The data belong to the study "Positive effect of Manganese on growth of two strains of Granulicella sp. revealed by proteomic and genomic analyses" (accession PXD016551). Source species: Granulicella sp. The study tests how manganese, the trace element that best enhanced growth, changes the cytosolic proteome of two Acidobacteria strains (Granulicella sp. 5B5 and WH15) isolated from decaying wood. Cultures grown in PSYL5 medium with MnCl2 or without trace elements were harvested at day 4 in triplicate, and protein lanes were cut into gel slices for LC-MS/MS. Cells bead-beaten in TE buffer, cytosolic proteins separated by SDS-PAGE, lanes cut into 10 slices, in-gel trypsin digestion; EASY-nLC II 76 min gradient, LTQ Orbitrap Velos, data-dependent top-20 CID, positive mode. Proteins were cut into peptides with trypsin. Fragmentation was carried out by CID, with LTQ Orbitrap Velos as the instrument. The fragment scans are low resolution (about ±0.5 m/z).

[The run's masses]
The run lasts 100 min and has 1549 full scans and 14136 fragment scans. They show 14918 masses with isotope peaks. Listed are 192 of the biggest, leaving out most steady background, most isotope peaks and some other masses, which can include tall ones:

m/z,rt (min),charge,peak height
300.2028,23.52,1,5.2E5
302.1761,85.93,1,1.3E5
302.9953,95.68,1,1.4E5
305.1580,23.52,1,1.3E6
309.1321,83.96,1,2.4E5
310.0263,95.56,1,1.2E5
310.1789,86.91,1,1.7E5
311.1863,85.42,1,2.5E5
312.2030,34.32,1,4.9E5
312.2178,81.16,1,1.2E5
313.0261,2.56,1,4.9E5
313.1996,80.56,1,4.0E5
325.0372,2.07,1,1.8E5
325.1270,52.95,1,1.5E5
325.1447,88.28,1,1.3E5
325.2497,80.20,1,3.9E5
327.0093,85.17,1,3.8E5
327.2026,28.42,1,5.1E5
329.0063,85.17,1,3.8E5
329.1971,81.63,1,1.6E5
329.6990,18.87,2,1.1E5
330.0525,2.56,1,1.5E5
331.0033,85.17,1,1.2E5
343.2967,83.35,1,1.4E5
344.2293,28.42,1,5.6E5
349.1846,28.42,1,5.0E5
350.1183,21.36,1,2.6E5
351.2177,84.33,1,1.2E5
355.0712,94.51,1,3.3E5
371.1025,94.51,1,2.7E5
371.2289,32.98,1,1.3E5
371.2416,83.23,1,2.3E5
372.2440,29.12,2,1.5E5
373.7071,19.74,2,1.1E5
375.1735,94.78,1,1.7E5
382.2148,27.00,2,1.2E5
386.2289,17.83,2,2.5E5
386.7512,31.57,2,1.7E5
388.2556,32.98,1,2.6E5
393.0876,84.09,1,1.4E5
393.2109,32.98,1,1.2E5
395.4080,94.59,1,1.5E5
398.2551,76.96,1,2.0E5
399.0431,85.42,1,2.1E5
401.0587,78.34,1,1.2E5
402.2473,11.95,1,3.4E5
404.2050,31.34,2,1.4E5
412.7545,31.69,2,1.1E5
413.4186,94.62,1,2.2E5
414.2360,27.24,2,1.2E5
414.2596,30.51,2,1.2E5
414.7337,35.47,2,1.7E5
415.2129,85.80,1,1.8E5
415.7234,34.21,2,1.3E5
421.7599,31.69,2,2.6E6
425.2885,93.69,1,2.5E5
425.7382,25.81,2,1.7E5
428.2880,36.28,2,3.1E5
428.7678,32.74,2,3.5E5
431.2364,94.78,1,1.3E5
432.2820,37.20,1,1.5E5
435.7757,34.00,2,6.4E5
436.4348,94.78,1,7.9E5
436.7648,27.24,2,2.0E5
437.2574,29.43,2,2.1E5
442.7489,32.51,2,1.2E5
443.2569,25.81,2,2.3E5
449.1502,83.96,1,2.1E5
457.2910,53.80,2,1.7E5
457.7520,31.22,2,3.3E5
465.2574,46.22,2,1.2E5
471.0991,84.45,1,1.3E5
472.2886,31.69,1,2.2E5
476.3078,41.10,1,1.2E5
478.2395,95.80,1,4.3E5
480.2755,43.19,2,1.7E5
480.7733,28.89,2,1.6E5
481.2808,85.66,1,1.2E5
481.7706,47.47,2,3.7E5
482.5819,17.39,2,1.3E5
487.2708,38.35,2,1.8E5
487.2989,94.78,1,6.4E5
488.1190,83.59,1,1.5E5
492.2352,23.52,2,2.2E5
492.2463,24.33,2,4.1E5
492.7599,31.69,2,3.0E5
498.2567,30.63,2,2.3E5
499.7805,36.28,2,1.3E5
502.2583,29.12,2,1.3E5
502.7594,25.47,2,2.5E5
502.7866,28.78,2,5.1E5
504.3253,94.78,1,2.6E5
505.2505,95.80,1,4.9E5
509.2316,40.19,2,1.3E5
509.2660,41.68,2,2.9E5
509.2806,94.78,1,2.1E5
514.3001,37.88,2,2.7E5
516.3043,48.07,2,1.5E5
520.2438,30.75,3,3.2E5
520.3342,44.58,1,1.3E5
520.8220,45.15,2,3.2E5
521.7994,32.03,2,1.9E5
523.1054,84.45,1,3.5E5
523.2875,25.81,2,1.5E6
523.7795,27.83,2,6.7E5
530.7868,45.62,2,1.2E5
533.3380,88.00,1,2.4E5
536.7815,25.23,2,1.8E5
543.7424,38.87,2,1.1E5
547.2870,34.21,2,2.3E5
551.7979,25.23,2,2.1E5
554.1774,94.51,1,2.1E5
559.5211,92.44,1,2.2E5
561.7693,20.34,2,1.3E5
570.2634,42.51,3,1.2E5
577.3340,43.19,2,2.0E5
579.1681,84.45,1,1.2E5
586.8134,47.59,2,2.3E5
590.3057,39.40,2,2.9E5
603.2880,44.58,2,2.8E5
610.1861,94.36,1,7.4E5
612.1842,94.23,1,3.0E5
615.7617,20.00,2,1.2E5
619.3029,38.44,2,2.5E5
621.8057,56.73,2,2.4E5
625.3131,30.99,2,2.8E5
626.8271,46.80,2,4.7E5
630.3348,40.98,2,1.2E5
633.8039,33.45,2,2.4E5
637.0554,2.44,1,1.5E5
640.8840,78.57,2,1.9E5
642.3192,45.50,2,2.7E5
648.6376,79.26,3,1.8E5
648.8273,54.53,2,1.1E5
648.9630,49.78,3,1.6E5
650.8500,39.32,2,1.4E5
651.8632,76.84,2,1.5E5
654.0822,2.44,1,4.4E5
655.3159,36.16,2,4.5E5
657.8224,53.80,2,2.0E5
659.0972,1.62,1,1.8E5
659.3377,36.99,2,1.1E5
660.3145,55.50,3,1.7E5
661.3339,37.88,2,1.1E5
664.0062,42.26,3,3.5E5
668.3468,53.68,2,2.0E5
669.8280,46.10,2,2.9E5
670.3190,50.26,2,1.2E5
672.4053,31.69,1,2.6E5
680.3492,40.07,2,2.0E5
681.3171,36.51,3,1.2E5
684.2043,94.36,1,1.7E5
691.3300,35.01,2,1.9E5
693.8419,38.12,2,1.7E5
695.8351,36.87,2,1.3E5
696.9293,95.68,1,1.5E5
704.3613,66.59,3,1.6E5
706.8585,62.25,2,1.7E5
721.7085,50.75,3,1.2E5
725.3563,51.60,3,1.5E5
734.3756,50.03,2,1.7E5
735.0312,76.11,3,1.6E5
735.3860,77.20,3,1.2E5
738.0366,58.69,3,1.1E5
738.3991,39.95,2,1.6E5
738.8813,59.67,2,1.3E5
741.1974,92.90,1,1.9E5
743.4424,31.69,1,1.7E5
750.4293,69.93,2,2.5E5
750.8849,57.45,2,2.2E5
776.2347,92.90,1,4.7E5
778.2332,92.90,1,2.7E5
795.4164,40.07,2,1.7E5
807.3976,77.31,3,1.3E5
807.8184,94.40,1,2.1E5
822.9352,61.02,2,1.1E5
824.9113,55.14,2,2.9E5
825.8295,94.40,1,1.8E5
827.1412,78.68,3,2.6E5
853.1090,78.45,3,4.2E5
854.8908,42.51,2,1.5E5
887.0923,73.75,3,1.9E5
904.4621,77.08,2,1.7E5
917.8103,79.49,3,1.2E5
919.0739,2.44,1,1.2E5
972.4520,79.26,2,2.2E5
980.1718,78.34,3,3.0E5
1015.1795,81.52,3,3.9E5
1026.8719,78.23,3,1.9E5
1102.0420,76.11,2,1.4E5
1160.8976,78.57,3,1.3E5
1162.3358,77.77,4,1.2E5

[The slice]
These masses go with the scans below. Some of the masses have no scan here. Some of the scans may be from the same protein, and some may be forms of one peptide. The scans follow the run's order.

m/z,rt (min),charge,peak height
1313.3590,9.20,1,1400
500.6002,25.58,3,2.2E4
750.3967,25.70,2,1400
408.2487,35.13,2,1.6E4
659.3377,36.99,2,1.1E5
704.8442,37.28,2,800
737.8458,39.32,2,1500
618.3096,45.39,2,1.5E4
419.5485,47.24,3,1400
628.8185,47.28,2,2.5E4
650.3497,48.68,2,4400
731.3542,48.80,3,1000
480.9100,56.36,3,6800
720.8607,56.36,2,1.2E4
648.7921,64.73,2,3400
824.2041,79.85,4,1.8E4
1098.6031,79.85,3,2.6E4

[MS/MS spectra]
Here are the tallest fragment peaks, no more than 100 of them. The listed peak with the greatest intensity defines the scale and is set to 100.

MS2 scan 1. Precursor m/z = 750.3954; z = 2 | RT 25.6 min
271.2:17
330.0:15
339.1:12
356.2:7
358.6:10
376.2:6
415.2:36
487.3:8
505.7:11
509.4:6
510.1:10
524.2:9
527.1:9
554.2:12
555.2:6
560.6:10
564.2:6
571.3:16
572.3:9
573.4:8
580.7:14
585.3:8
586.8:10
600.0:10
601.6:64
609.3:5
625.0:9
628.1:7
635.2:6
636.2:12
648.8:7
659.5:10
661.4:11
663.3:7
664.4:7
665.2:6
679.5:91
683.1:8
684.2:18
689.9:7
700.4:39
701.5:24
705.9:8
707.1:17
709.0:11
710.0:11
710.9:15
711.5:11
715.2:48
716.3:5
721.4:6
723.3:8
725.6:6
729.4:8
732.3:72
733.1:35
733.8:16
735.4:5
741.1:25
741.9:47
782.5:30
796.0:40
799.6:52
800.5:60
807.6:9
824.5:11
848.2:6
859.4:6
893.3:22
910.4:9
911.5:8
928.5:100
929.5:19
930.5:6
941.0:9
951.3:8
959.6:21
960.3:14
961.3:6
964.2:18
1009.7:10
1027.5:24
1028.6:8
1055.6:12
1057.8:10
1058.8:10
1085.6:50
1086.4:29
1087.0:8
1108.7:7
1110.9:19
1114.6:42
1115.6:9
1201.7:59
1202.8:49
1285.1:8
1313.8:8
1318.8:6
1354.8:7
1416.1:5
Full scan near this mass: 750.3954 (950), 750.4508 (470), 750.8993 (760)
Best match: AAGVSSVEVERPGNK (99%)
Source protein: Small ribosomal subunit protein uS3 (rpsC, A0A7W8E2E5, Granulicella aggregans)
Ions assigned:
mz,ion
271.2,a4
415.2,y4
554.2,b7-H2O or y5-NH3
571.3,y5
601.6,y11++
679.5,y13++
700.4,y6
701.5,y6 isotope
705.9,y14-H2O++
715.2,y14++
782.5,b9-H2O or y7-NH3
799.6,y7
800.5,b9
928.5,y8
1027.5,y9
1028.6,y9 isotope
1085.6,b11
1086.4,b11 isotope
1114.6,y10
1115.6,y10 isotope
1201.7,y11
1202.8,y11 isotope

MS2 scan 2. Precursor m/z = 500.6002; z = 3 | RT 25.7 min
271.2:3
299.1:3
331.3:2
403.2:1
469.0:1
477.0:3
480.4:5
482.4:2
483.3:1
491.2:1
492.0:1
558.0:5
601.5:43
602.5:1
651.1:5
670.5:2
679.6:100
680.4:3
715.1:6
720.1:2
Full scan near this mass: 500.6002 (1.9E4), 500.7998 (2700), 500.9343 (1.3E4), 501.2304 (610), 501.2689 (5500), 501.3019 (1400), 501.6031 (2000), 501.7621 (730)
Same neutral mass as scan 1, at another charge and at about the same time. Recurring here: scan 1's y11++, y13++ and y14++.
Best match: AAGVSSVEVERPGNK (90%)
Source protein: Small ribosomal subunit protein uS3 (rpsC, A0A7W8E2E5, Granulicella aggregans)
Ions assigned:
mz,ion
271.2,a4
299.1,b4
477.0,y14+++
558.0,y10++
601.5,y11++
651.1,y12++
670.5,y13-H2O++
679.6,y13++
715.1,y14++

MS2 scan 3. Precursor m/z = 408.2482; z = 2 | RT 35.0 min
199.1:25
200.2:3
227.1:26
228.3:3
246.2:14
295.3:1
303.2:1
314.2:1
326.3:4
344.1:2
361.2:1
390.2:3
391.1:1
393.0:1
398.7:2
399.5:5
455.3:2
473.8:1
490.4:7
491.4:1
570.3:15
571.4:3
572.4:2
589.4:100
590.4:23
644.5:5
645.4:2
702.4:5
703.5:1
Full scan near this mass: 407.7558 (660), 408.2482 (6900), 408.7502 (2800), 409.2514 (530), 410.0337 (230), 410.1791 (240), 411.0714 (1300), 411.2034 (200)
Best match: LLVEDVK (99%)
Source protein: Small ribosomal subunit protein uS3 (rpsC, A0A7W8E2E5, Granulicella aggregans)
Ions assigned:
mz,ion
199.1,a2
227.1,b2
246.2,y2
326.3,b3
361.2,y3
455.3,b4
490.4,y4
491.4,y4 isotope
570.3,b5
589.4,y5
590.4,y5 isotope
702.4,y6
703.5,y6 isotope

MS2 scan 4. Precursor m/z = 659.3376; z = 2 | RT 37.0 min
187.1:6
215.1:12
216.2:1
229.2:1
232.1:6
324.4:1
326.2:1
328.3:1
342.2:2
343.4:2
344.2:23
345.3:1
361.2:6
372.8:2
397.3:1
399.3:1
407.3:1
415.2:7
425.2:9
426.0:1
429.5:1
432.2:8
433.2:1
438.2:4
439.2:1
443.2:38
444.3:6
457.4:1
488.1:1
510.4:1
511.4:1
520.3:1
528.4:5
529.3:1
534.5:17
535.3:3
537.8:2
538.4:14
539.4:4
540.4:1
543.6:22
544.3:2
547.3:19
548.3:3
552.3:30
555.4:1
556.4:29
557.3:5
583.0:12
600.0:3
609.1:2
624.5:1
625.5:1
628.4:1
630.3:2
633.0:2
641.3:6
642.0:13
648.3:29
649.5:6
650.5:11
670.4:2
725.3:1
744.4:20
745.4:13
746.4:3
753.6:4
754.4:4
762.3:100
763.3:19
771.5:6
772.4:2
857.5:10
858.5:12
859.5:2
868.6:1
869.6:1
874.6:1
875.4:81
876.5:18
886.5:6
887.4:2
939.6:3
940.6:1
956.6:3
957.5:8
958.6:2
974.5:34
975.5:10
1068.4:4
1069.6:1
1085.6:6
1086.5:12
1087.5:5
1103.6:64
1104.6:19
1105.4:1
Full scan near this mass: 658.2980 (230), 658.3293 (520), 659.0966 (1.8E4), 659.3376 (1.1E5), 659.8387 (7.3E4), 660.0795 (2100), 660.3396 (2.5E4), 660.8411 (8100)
Best match: TIEVINTDAEGR (60%) or TIEIVNTDAEGR (15%) or something unlisted (25%)
Ions assigned (top candidate):
mz,ion
187.1,a2
215.1,b2 or y2-NH3
232.1,y2
344.2,b3
361.2,y3
425.2,b4-H2O
432.2,y4
433.2,y4 isotope
438.2,y8++
443.2,b4
444.3,b4 isotope
528.4,a5
538.4,b5-H2O
547.3,y5
548.3,y5 isotope
552.3,y10++
556.4,b5
557.3,b5 isotope
630.3,y6-H2O
648.3,y6
649.5,y6 isotope
650.5,precursor-H2O++
670.4,b6
744.4,y7-H2O
762.3,y7
763.3,y7 isotope
771.5,b7
772.4,b7 isotope
857.5,y8-H2O
858.5,a8 or y8-NH3
875.4,y8
876.5,y8 isotope
886.5,b8
887.4,b8 isotope
939.6,b9-H2O
956.6,y9-H2O
974.5,y9
975.5,y9 isotope
1085.6,y10-H2O
1086.5,b10
1087.5,b10 isotope
1103.6,y10
1104.6,y10 isotope

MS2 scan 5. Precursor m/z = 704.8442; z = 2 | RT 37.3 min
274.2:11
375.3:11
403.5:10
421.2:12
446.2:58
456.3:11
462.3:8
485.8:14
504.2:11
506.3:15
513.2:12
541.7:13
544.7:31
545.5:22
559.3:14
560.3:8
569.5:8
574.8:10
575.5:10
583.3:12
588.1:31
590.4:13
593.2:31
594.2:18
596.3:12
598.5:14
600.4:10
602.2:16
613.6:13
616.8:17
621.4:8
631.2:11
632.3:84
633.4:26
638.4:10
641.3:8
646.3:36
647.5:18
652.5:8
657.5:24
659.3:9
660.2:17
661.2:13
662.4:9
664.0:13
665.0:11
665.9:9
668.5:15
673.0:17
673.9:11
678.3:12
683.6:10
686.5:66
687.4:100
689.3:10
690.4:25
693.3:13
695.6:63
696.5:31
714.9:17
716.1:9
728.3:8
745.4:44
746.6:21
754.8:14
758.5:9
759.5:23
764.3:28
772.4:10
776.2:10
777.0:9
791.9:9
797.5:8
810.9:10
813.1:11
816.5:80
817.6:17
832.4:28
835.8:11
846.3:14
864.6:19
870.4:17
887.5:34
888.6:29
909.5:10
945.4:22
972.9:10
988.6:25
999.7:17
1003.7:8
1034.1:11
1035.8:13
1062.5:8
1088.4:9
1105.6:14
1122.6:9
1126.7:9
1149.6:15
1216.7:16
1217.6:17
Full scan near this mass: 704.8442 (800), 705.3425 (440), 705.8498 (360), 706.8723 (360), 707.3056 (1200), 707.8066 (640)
Best match: DTGM(ox)TAAISVAAER (99%)
Source protein: Threonine synthase (HDF16_004733, A0A7W7ZI66, Granulicella aggregans)
Ions assigned:
mz,ion
274.2,b3
375.3,y3
421.2,b4
446.2,y4
504.2,b5-H2O
593.2,b6
632.3,y6
633.4,y6 isotope
646.3,b7-H2O
647.5,b7-H2O isotope
695.6,precursor-H2O++
745.4,y7
746.6,y7 isotope
816.5,y8
817.6,y8 isotope
846.3,b9-H2O
887.5,y9
945.4,b10-H2O
988.6,y10
1105.6,b12

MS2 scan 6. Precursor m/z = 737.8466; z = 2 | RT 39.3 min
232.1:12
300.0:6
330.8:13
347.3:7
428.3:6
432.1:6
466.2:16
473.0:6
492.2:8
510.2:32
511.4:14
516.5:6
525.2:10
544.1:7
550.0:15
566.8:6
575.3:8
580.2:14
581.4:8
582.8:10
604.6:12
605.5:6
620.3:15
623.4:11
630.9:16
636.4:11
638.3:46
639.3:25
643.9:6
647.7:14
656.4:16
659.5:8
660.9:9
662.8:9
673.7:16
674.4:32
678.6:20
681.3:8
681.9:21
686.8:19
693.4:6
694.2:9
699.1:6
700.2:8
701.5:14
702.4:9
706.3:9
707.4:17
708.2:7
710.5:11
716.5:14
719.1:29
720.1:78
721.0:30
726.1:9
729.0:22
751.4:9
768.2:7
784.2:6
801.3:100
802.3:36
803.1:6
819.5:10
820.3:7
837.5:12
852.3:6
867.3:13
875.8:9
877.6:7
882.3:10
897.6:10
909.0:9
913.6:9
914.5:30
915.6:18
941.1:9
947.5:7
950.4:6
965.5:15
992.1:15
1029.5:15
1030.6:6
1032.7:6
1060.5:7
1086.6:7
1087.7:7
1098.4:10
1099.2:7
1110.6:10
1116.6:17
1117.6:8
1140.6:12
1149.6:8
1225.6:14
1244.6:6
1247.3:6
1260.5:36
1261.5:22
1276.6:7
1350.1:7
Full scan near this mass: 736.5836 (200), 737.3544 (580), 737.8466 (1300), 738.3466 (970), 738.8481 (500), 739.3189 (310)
Best match: LTGSSDLYQYDGR (99%)
Source protein: Glycogen debranching enzyme (GRAN_4347, A0A4Q0SW07, Granulicella sibirica)
Ions assigned:
mz,ion
232.1,y2
347.3,y3
428.3,b5-H2O
492.2,y4-H2O
510.2,y4
620.3,y5-H2O
630.9,y11++
638.3,y5
639.3,y5 isotope
656.4,b7-H2O
674.4,b7
681.3,y12++
729.0,precursor-H2O++
801.3,y6
802.3,y6 isotope
819.5,b8-H2O
837.5,b8
914.5,y7
915.6,y7 isotope
947.5,b9-H2O
965.5,b9
1029.5,y8
1030.6,y8 isotope
1110.6,b10-H2O
1116.6,y9
1117.6,y9 isotope
1225.6,b11-H2O
1260.5,y11
1261.5,y11 isotope

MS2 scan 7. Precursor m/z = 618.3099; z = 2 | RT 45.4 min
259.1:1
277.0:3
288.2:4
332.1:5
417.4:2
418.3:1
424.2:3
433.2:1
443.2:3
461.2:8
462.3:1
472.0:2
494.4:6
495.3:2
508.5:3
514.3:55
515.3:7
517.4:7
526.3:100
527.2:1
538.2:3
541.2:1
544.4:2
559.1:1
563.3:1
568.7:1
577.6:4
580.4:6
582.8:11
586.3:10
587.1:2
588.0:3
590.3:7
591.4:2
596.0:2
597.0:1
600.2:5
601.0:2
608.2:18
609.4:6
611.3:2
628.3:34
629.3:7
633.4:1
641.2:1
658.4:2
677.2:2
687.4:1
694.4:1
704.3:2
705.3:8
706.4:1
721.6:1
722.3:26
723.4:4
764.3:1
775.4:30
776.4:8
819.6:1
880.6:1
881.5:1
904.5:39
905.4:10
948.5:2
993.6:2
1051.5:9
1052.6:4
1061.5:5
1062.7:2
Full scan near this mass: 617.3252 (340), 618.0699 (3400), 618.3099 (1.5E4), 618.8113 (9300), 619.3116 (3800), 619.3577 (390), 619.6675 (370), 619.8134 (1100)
Best match: ALM(ox)EFNPELR (99%)
Source protein: Small ribosomal subunit protein uS9 (rpsI, A0A7W8E2R7, Granulicella aggregans)
Ions assigned:
mz,ion
288.2,y2
332.1,b3
443.2,b4-H2O
461.2,b4
462.3,b4 isotope
514.3,y4
515.3,y4 isotope
526.3,y8++
582.8,y9++
590.3,b5-H2O
591.4,b5-H2O isotope
608.2,b5
611.3,y5-NH3
628.3,y5
629.3,y5 isotope
705.3,b6-NH3
706.4,b6-NH3 isotope
722.3,b6
723.4,b6 isotope
775.4,y6
776.4,y6 isotope
904.5,y7
905.4,y7 isotope
948.5,b8
1051.5,y8
1052.6,y8 isotope
1061.5,b9
1062.7,b9 isotope

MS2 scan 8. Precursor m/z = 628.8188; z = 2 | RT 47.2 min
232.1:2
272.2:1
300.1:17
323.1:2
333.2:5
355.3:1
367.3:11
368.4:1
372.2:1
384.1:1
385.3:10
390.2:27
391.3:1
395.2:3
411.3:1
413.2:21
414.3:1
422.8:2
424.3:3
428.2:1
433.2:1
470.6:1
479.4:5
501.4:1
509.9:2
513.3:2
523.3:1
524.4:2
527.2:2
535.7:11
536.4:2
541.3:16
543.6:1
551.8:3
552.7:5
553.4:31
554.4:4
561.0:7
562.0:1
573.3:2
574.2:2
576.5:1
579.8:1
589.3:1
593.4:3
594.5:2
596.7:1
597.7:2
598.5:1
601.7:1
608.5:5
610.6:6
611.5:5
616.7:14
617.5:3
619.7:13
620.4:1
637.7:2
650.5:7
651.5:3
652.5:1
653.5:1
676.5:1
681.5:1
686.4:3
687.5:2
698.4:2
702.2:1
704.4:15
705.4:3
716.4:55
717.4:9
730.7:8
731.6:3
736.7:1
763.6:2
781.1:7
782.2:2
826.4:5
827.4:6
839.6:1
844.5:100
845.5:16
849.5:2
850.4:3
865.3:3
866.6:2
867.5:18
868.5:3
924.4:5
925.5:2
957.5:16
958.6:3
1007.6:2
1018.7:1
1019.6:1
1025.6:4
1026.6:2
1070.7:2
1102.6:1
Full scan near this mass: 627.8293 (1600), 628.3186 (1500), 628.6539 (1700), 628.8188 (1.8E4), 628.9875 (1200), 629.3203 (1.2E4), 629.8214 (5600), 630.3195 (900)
Best match: ADLIQYYGTGR (99%)
Source protein: Small ribosomal subunit protein uS9 (rpsI, A0A7W8E2R7, Granulicella aggregans)
Ions assigned:
mz,ion
232.1,y2
300.1,b3
333.2,y3
385.3,a4
390.2,y4
391.3,y4 isotope
395.2,b4-H2O
413.2,b4
414.3,b4 isotope
479.4,y8++
535.7,y9++
541.3,b5
553.4,y5
554.4,y5 isotope
593.4,y10++
619.7,precursor-H2O++
686.4,b6-H2O
698.4,y6-H2O
704.4,b6
705.4,b6 isotope
716.4,y6
717.4,y6 isotope
826.4,y7-H2O
827.4,y7-NH3
844.5,y7
845.5,y7 isotope
849.5,b7-H2O
850.4,b7-NH3
867.5,b7
868.5,b7 isotope
924.4,b8
925.5,b8 isotope
957.5,y8
958.6,y8 isotope
1007.6,b9-H2O
1025.6,b9
1026.6,b9 isotope
1070.7,y9

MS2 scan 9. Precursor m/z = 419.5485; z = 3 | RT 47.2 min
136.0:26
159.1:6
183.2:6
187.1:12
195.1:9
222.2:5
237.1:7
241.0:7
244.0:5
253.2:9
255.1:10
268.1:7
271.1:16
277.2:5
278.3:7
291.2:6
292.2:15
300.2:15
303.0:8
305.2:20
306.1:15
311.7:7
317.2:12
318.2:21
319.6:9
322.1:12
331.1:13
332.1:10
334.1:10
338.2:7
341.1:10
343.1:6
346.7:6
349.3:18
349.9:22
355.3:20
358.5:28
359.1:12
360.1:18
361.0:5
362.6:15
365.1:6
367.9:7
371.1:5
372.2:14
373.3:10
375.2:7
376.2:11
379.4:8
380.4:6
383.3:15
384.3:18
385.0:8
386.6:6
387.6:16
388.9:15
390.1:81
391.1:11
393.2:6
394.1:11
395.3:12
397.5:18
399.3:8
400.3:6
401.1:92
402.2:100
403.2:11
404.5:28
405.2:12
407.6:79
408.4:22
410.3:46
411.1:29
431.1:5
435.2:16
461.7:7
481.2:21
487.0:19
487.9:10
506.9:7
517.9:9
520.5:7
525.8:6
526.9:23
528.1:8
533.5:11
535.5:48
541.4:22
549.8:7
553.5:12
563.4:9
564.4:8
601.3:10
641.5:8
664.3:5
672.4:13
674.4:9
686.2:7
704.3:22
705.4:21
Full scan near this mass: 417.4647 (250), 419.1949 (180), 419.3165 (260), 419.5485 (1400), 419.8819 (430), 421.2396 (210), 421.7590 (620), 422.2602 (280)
The same neutral mass as scan 8, at another charge and at about the same time. The peaks in common include that scan's b3, b5, b6, y4 and y9++.
Best match: ADLIQYYGTGR (90%)
Source protein: Small ribosomal subunit protein uS9 (rpsI, A0A7W8E2R7, Granulicella aggregans)
Ions assigned:
mz,ion
136.0,imm Y
159.1,a2
187.1,b2
271.1,b5++
277.2,y5++
300.2,b3
390.1,y4
391.1,y4 isotope
535.5,y9++
541.4,b5
704.3,b6

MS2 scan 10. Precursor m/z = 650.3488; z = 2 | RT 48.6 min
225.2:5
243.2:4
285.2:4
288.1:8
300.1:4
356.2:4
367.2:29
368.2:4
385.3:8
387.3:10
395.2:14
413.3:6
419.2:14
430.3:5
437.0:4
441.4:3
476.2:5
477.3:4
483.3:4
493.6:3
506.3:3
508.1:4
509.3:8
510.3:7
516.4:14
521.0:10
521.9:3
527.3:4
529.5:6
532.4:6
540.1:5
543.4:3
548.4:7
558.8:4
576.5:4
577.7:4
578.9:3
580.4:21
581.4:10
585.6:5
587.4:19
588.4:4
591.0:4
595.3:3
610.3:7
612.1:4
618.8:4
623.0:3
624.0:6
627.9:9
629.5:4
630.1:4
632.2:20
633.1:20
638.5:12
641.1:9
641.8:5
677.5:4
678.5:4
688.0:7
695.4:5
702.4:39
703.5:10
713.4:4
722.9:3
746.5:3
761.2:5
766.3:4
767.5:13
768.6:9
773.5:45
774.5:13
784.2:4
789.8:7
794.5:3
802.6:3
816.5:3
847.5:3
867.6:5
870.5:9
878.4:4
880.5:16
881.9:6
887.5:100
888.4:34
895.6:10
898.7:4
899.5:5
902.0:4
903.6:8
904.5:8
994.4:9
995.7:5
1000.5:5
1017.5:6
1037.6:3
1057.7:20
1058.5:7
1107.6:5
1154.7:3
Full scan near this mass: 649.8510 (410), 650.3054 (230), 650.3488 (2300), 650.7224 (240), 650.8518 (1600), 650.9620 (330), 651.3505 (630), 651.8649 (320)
Best match: ELGINADAEVIR (99%)
Source protein: peptidylprolyl isomerase (HDF16_003924, A0A7W7ZH75, Granulicella aggregans)
Ions assigned:
mz,ion
225.2,b2-H2O
243.2,b2
300.1,b3
385.3,a4
387.3,y3
395.2,b4-H2O
413.3,b4
509.3,b5-H2O
516.4,y4
527.3,b5
580.4,b6-H2O
587.4,y5
588.4,y5 isotope
695.4,b7-H2O
702.4,y6
703.5,y6 isotope
713.4,b7
766.3,b8-H2O
767.5,b8-NH3
773.5,y7
774.5,y7 isotope
870.5,y8-NH3
887.5,y8
888.4,y8 isotope
1000.5,y9
1057.7,y10
1058.5,y10 isotope
1107.6,b11-H2O

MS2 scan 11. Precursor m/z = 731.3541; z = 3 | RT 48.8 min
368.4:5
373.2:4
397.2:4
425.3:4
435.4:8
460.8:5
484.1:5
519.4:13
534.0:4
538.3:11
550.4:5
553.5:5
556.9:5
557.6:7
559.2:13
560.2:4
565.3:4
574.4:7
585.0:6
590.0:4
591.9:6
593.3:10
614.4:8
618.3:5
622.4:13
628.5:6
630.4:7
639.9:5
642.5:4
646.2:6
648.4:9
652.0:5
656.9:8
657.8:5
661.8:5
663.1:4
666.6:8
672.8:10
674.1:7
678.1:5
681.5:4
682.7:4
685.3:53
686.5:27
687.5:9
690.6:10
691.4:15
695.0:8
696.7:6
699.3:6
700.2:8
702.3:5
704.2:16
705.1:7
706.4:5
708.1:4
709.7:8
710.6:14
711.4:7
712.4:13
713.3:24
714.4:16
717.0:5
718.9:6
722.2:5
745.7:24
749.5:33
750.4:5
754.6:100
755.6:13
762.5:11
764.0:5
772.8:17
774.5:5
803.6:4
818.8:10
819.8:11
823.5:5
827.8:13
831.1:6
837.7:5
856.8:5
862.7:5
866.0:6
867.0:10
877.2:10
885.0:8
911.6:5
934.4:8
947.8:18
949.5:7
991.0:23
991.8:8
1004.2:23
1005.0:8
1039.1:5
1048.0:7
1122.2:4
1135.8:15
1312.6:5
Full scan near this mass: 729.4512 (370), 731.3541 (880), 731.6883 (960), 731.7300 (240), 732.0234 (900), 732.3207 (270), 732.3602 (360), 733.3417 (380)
Best match: (ac)-PTDVVMPQM(ox)GESITEGTITK (90%)
Source protein: Dihydrolipoamide acetyltransferase component of pyruvate dehydrogenase complex (GRAN_1812, A0A4Q0T698, Granulicella sibirica)
Ions assigned:
mz,ion
519.4,y5
622.4,b11++
630.4,y6-H2O
648.4,y6
685.3,b6
686.5,b6 isotope
749.5,y7
750.4,y7 isotope
754.6,y14++
772.8,b14++
819.8,y15++
862.7,y8
949.5,y9
1135.8,y11

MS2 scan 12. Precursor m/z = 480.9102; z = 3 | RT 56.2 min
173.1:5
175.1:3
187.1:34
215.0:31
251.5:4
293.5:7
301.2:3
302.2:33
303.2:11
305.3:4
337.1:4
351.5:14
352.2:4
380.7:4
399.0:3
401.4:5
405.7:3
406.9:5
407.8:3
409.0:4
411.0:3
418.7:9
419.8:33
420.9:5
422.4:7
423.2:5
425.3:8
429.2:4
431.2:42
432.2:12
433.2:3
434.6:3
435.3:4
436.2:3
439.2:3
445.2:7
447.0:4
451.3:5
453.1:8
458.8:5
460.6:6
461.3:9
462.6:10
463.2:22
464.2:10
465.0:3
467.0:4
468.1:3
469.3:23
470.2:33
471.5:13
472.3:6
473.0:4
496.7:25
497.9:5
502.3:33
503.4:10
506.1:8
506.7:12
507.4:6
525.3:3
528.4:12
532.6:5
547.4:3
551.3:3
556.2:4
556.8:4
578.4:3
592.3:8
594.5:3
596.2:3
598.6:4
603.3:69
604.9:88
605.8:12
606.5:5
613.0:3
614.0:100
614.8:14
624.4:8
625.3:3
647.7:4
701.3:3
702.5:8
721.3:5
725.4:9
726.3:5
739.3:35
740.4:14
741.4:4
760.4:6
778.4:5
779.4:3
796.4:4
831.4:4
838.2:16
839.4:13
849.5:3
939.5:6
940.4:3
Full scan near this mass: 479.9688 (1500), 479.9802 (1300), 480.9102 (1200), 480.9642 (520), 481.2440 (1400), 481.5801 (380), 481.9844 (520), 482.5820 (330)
Best match: DVDVYFVTAQQR (99%)
Source protein: a variant or close relative of Small ribosomal subunit protein uS9 (rpsI, A0A7W8E2R7, Granulicella aggregans)
Ions assigned:
mz,ion
175.1,y1
187.1,a2
215.0,b2
302.2,y5++ or a3
303.2,y2
351.5,y6++
419.8,b7++
425.3,y7++
429.2,b4
431.2,y3
432.2,y3 isotope
461.3,b8-H2O++
470.2,b8++
496.7,b9-H2O++
502.3,y4
503.4,y4 isotope
506.7,y8++
592.3,b5
603.3,y5
604.9,y10-H2O++
614.0,y10++
702.5,y6
739.3,b6
740.4,b6 isotope
849.5,y7
939.5,b8
940.4,b8 isotope

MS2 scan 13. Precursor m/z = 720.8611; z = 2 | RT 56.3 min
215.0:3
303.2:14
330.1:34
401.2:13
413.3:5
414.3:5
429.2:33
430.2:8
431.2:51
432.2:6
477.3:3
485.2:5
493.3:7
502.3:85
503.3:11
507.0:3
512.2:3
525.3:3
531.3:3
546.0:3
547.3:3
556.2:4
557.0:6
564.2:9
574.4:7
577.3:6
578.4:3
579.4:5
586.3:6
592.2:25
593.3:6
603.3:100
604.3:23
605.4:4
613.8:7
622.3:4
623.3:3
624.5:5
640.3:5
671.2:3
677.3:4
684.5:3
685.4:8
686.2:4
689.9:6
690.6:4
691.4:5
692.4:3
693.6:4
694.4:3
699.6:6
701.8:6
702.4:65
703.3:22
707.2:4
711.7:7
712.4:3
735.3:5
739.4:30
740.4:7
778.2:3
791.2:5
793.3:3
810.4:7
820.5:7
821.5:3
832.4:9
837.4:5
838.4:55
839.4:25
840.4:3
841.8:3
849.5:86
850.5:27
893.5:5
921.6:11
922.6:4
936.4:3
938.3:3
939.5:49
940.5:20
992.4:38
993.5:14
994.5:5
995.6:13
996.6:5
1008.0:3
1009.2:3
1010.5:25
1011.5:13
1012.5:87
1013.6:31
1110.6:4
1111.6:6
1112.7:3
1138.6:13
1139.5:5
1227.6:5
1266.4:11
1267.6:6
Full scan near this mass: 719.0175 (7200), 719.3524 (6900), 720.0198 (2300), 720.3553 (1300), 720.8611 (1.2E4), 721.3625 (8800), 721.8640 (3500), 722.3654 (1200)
Same neutral mass as scan 12, at another charge and at about the same time. Recurring here: scan 12's b8, y2, y3, y4, y5, y6, y7 and y10++.
Best match: DVDVYFVTAQQR (99%)
Source protein: a variant or close relative of Small ribosomal subunit protein uS9 (rpsI, A0A7W8E2R7, Granulicella aggregans)
Ions assigned:
mz,ion
303.2,y2
330.1,b3
401.2,a4
413.3,y3-H2O
414.3,y3-NH3
429.2,b4
430.2,b4 isotope
431.2,y3
432.2,y3 isotope
485.2,y4-NH3
502.3,y4
503.3,y4 isotope
564.2,a5
586.3,y5-NH3
592.2,b5
593.3,b5 isotope
603.3,y5
604.3,y5 isotope
613.8,y10++
684.5,y6-H2O
685.4,y6-NH3
686.2,y6-NH3 isotope
702.4,y6
703.3,y6 isotope
739.4,b6
740.4,b6 isotope
810.4,a7
820.5,b7-H2O
821.5,b7-H2O isotope
832.4,y7-NH3
838.4,b7
839.4,b7 isotope
849.5,y7
850.5,y7 isotope
921.6,b8-H2O
922.6,b8-H2O isotope
939.5,b8
940.5,b8 isotope
992.4,b9-H2O
993.5,b9-H2O isotope
995.6,y8-NH3
996.6,y8-NH3 isotope
1010.5,b9
1011.5,b9 isotope
1012.5,y8
1013.6,y8 isotope
1110.6,a10
1111.6,y9
1112.7,y9 isotope
1138.6,b10
1139.5,b10 isotope

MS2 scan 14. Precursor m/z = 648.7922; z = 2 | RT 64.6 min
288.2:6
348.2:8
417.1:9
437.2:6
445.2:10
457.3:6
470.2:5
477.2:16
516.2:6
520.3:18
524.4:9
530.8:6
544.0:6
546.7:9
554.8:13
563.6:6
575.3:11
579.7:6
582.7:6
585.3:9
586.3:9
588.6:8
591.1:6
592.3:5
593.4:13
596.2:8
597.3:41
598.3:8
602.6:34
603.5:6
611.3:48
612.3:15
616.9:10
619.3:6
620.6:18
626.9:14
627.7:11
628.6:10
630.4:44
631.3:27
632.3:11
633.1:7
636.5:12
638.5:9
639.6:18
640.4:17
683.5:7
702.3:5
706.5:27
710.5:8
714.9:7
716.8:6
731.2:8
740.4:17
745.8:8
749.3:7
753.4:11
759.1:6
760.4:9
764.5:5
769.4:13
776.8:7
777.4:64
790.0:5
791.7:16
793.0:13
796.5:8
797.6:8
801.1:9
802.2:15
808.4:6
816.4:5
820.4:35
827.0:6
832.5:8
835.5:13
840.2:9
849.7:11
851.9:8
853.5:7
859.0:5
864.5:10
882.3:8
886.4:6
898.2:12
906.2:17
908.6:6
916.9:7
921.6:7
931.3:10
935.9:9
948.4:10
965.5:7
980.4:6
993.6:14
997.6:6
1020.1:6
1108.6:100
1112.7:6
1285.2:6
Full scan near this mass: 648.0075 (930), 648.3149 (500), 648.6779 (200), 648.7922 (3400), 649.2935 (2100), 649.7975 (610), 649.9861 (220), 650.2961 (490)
Best match: AYLENWSEDIG (95%)
Source protein: Dihydrolipoamide acetyltransferase component of pyruvate dehydrogenase complex (GRAN_1812, A0A4Q0T698, Granulicella sibirica)
Ions assigned:
mz,ion
348.2,b3
477.2,b4
520.3,y5
706.5,y6
760.4,b6-NH3
777.4,b6
820.4,y7
864.5,b7
965.5,a8
993.6,b8
1108.6,b9

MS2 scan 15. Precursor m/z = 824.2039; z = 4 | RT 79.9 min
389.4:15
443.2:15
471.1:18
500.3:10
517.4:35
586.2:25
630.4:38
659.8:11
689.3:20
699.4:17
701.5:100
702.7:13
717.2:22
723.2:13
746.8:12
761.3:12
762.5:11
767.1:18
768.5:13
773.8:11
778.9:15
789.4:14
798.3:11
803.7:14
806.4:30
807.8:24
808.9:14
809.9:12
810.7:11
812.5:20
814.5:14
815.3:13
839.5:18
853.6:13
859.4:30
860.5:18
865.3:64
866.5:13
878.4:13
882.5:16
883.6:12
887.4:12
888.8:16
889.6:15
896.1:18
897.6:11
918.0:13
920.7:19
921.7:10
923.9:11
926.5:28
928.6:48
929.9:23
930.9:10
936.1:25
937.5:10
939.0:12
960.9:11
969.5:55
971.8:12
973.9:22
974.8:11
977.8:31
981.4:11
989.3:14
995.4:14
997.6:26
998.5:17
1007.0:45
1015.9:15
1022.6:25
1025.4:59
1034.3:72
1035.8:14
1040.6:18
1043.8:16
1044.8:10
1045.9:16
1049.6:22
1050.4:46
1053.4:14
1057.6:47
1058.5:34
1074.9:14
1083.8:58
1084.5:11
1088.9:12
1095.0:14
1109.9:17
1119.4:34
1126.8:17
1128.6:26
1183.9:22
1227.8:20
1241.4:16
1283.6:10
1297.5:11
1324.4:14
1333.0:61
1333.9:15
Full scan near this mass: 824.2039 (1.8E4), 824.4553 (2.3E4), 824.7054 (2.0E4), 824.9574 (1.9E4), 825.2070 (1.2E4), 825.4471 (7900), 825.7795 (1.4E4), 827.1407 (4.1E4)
Best match: EVFIDILEVNKPELDAQLVAENIALQLEK (99%)
Source protein: a variant or close relative of Small ribosomal subunit protein uS3 (rpsC, A0A7W8E2E5, Granulicella aggregans)
Ions assigned:
mz,ion
389.4,y3
500.3,y4-NH3
517.4,y4
630.4,y5
699.4,b12++ or b6-H2O
701.5,y6
814.5,y7
928.6,y8
977.8,b17++
997.6,y18++
1034.3,b18++
1040.6,b9-H2O or y9-NH3
1057.6,y9
1083.8,b19++
1119.4,b20++
1128.6,y10
1183.9,b21++
1227.8,y11
1333.0,b24++

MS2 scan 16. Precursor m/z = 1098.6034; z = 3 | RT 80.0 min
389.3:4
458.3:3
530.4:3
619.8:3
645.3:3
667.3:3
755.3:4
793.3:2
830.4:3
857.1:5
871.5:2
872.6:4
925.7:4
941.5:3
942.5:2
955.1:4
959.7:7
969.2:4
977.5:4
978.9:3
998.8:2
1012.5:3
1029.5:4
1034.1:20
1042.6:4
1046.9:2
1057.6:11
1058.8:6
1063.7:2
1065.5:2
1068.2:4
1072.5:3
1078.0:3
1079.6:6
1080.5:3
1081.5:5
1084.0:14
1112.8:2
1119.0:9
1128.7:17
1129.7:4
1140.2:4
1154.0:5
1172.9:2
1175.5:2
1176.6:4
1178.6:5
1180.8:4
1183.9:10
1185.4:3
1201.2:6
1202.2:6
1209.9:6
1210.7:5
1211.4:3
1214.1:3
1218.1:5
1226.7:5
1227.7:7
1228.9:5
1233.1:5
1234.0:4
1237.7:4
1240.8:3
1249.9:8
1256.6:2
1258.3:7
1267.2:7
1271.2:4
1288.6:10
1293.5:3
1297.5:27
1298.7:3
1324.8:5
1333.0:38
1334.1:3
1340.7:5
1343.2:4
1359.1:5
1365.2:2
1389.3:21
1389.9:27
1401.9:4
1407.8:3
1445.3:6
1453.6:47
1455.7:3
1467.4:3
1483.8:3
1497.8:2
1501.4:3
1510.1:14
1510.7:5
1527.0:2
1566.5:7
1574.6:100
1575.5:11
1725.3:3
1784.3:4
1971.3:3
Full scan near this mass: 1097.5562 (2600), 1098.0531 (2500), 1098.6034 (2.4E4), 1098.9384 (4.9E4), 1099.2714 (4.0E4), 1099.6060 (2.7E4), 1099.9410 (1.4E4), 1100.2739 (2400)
The same neutral mass as scan 15, at another charge and at about the same time. Recurring here: scan 15's b18++, b19++, b21++, b24++, y3, y9, y10 and y11.
Best match: EVFIDILEVNKPELDAQLVAENIALQLEK (99%)
Source protein: a variant or close relative of Small ribosomal subunit protein uS3 (rpsC, A0A7W8E2E5, Granulicella aggregans)
Ions assigned:
mz,ion
389.3,y3
959.7,b8
977.5,b17++
1034.1,b18++
1057.6,y9
1084.0,b19++
1119.0,y20++
1128.7,y10
1129.7,y10 isotope
1183.9,b21++
1227.7,y11
1228.9,y11 isotope
1240.8,b22++
1297.5,b23++
1333.0,b24++
1389.3,b25++
1453.6,b26++
1510.1,b27++
1574.6,b28++

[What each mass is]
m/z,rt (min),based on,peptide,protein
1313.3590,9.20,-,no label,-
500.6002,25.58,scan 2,AAGVSSVEVERPGNK,rpsC
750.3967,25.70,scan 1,AAGVSSVEVERPGNK,rpsC
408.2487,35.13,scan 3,LLVEDVK,rpsC
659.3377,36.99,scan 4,TIEVINTDAEGR (uncertain),-
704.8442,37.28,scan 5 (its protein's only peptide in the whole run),DTGM(ox)TAAISVAAER,Threonine synthase (A0A7W7ZI66) (rests on one peptide)
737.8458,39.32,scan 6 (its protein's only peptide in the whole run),LTGSSDLYQYDGR,Glycogen debranching enzyme (A0A4Q0SW07) (rests on one peptide)
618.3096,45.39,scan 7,ALM(ox)EFNPELR,rpsI
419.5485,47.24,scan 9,ADLIQYYGTGR,rpsI
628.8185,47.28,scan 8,ADLIQYYGTGR,rpsI
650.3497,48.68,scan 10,ELGINADAEVIR,peptidylprolyl isomerase (A0A7W7ZH75)
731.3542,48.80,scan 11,(ac)-PTDVVMPQM(ox)GESITEGTITK,Dihydrolipoamide acetyltransferase component of pyruvate dehydrogenase complex (A0A4Q0T698)
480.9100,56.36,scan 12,DVDVYFVTAQQR,a variant or close relative of rpsI
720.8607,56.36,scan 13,DVDVYFVTAQQR,a variant or close relative of rpsI
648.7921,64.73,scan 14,AYLENWSEDIG,Dihydrolipoamide acetyltransferase component of pyruvate dehydrogenase complex (A0A4Q0T698)
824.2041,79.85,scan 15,EVFIDILEVNKPELDAQLVAENIALQLEK,a variant or close relative of rpsC
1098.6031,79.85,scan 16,EVFIDILEVNKPELDAQLVAENIALQLEK,a variant or close relative of rpsC

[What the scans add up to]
- Scans 1, 2, 3, 15 and 16: 3 peptides of Small ribosomal subunit protein uS3 (rpsC, A0A7W8E2E5, Granulicella aggregans) or of its close relatives.
- Scans 7, 8, 9, 12 and 13: 3 peptides of Small ribosomal subunit protein uS9 (rpsI, A0A7W8E2R7, Granulicella aggregans) or of its close relatives.
- Scans 11 and 14: 2 peptides of Dihydrolipoamide acetyltransferase component of pyruvate dehydrogenase complex (GRAN_1812, A0A4Q0T698, Granulicella sibirica). These scans cover residues 2-21 and 536-546 of its 546 residues.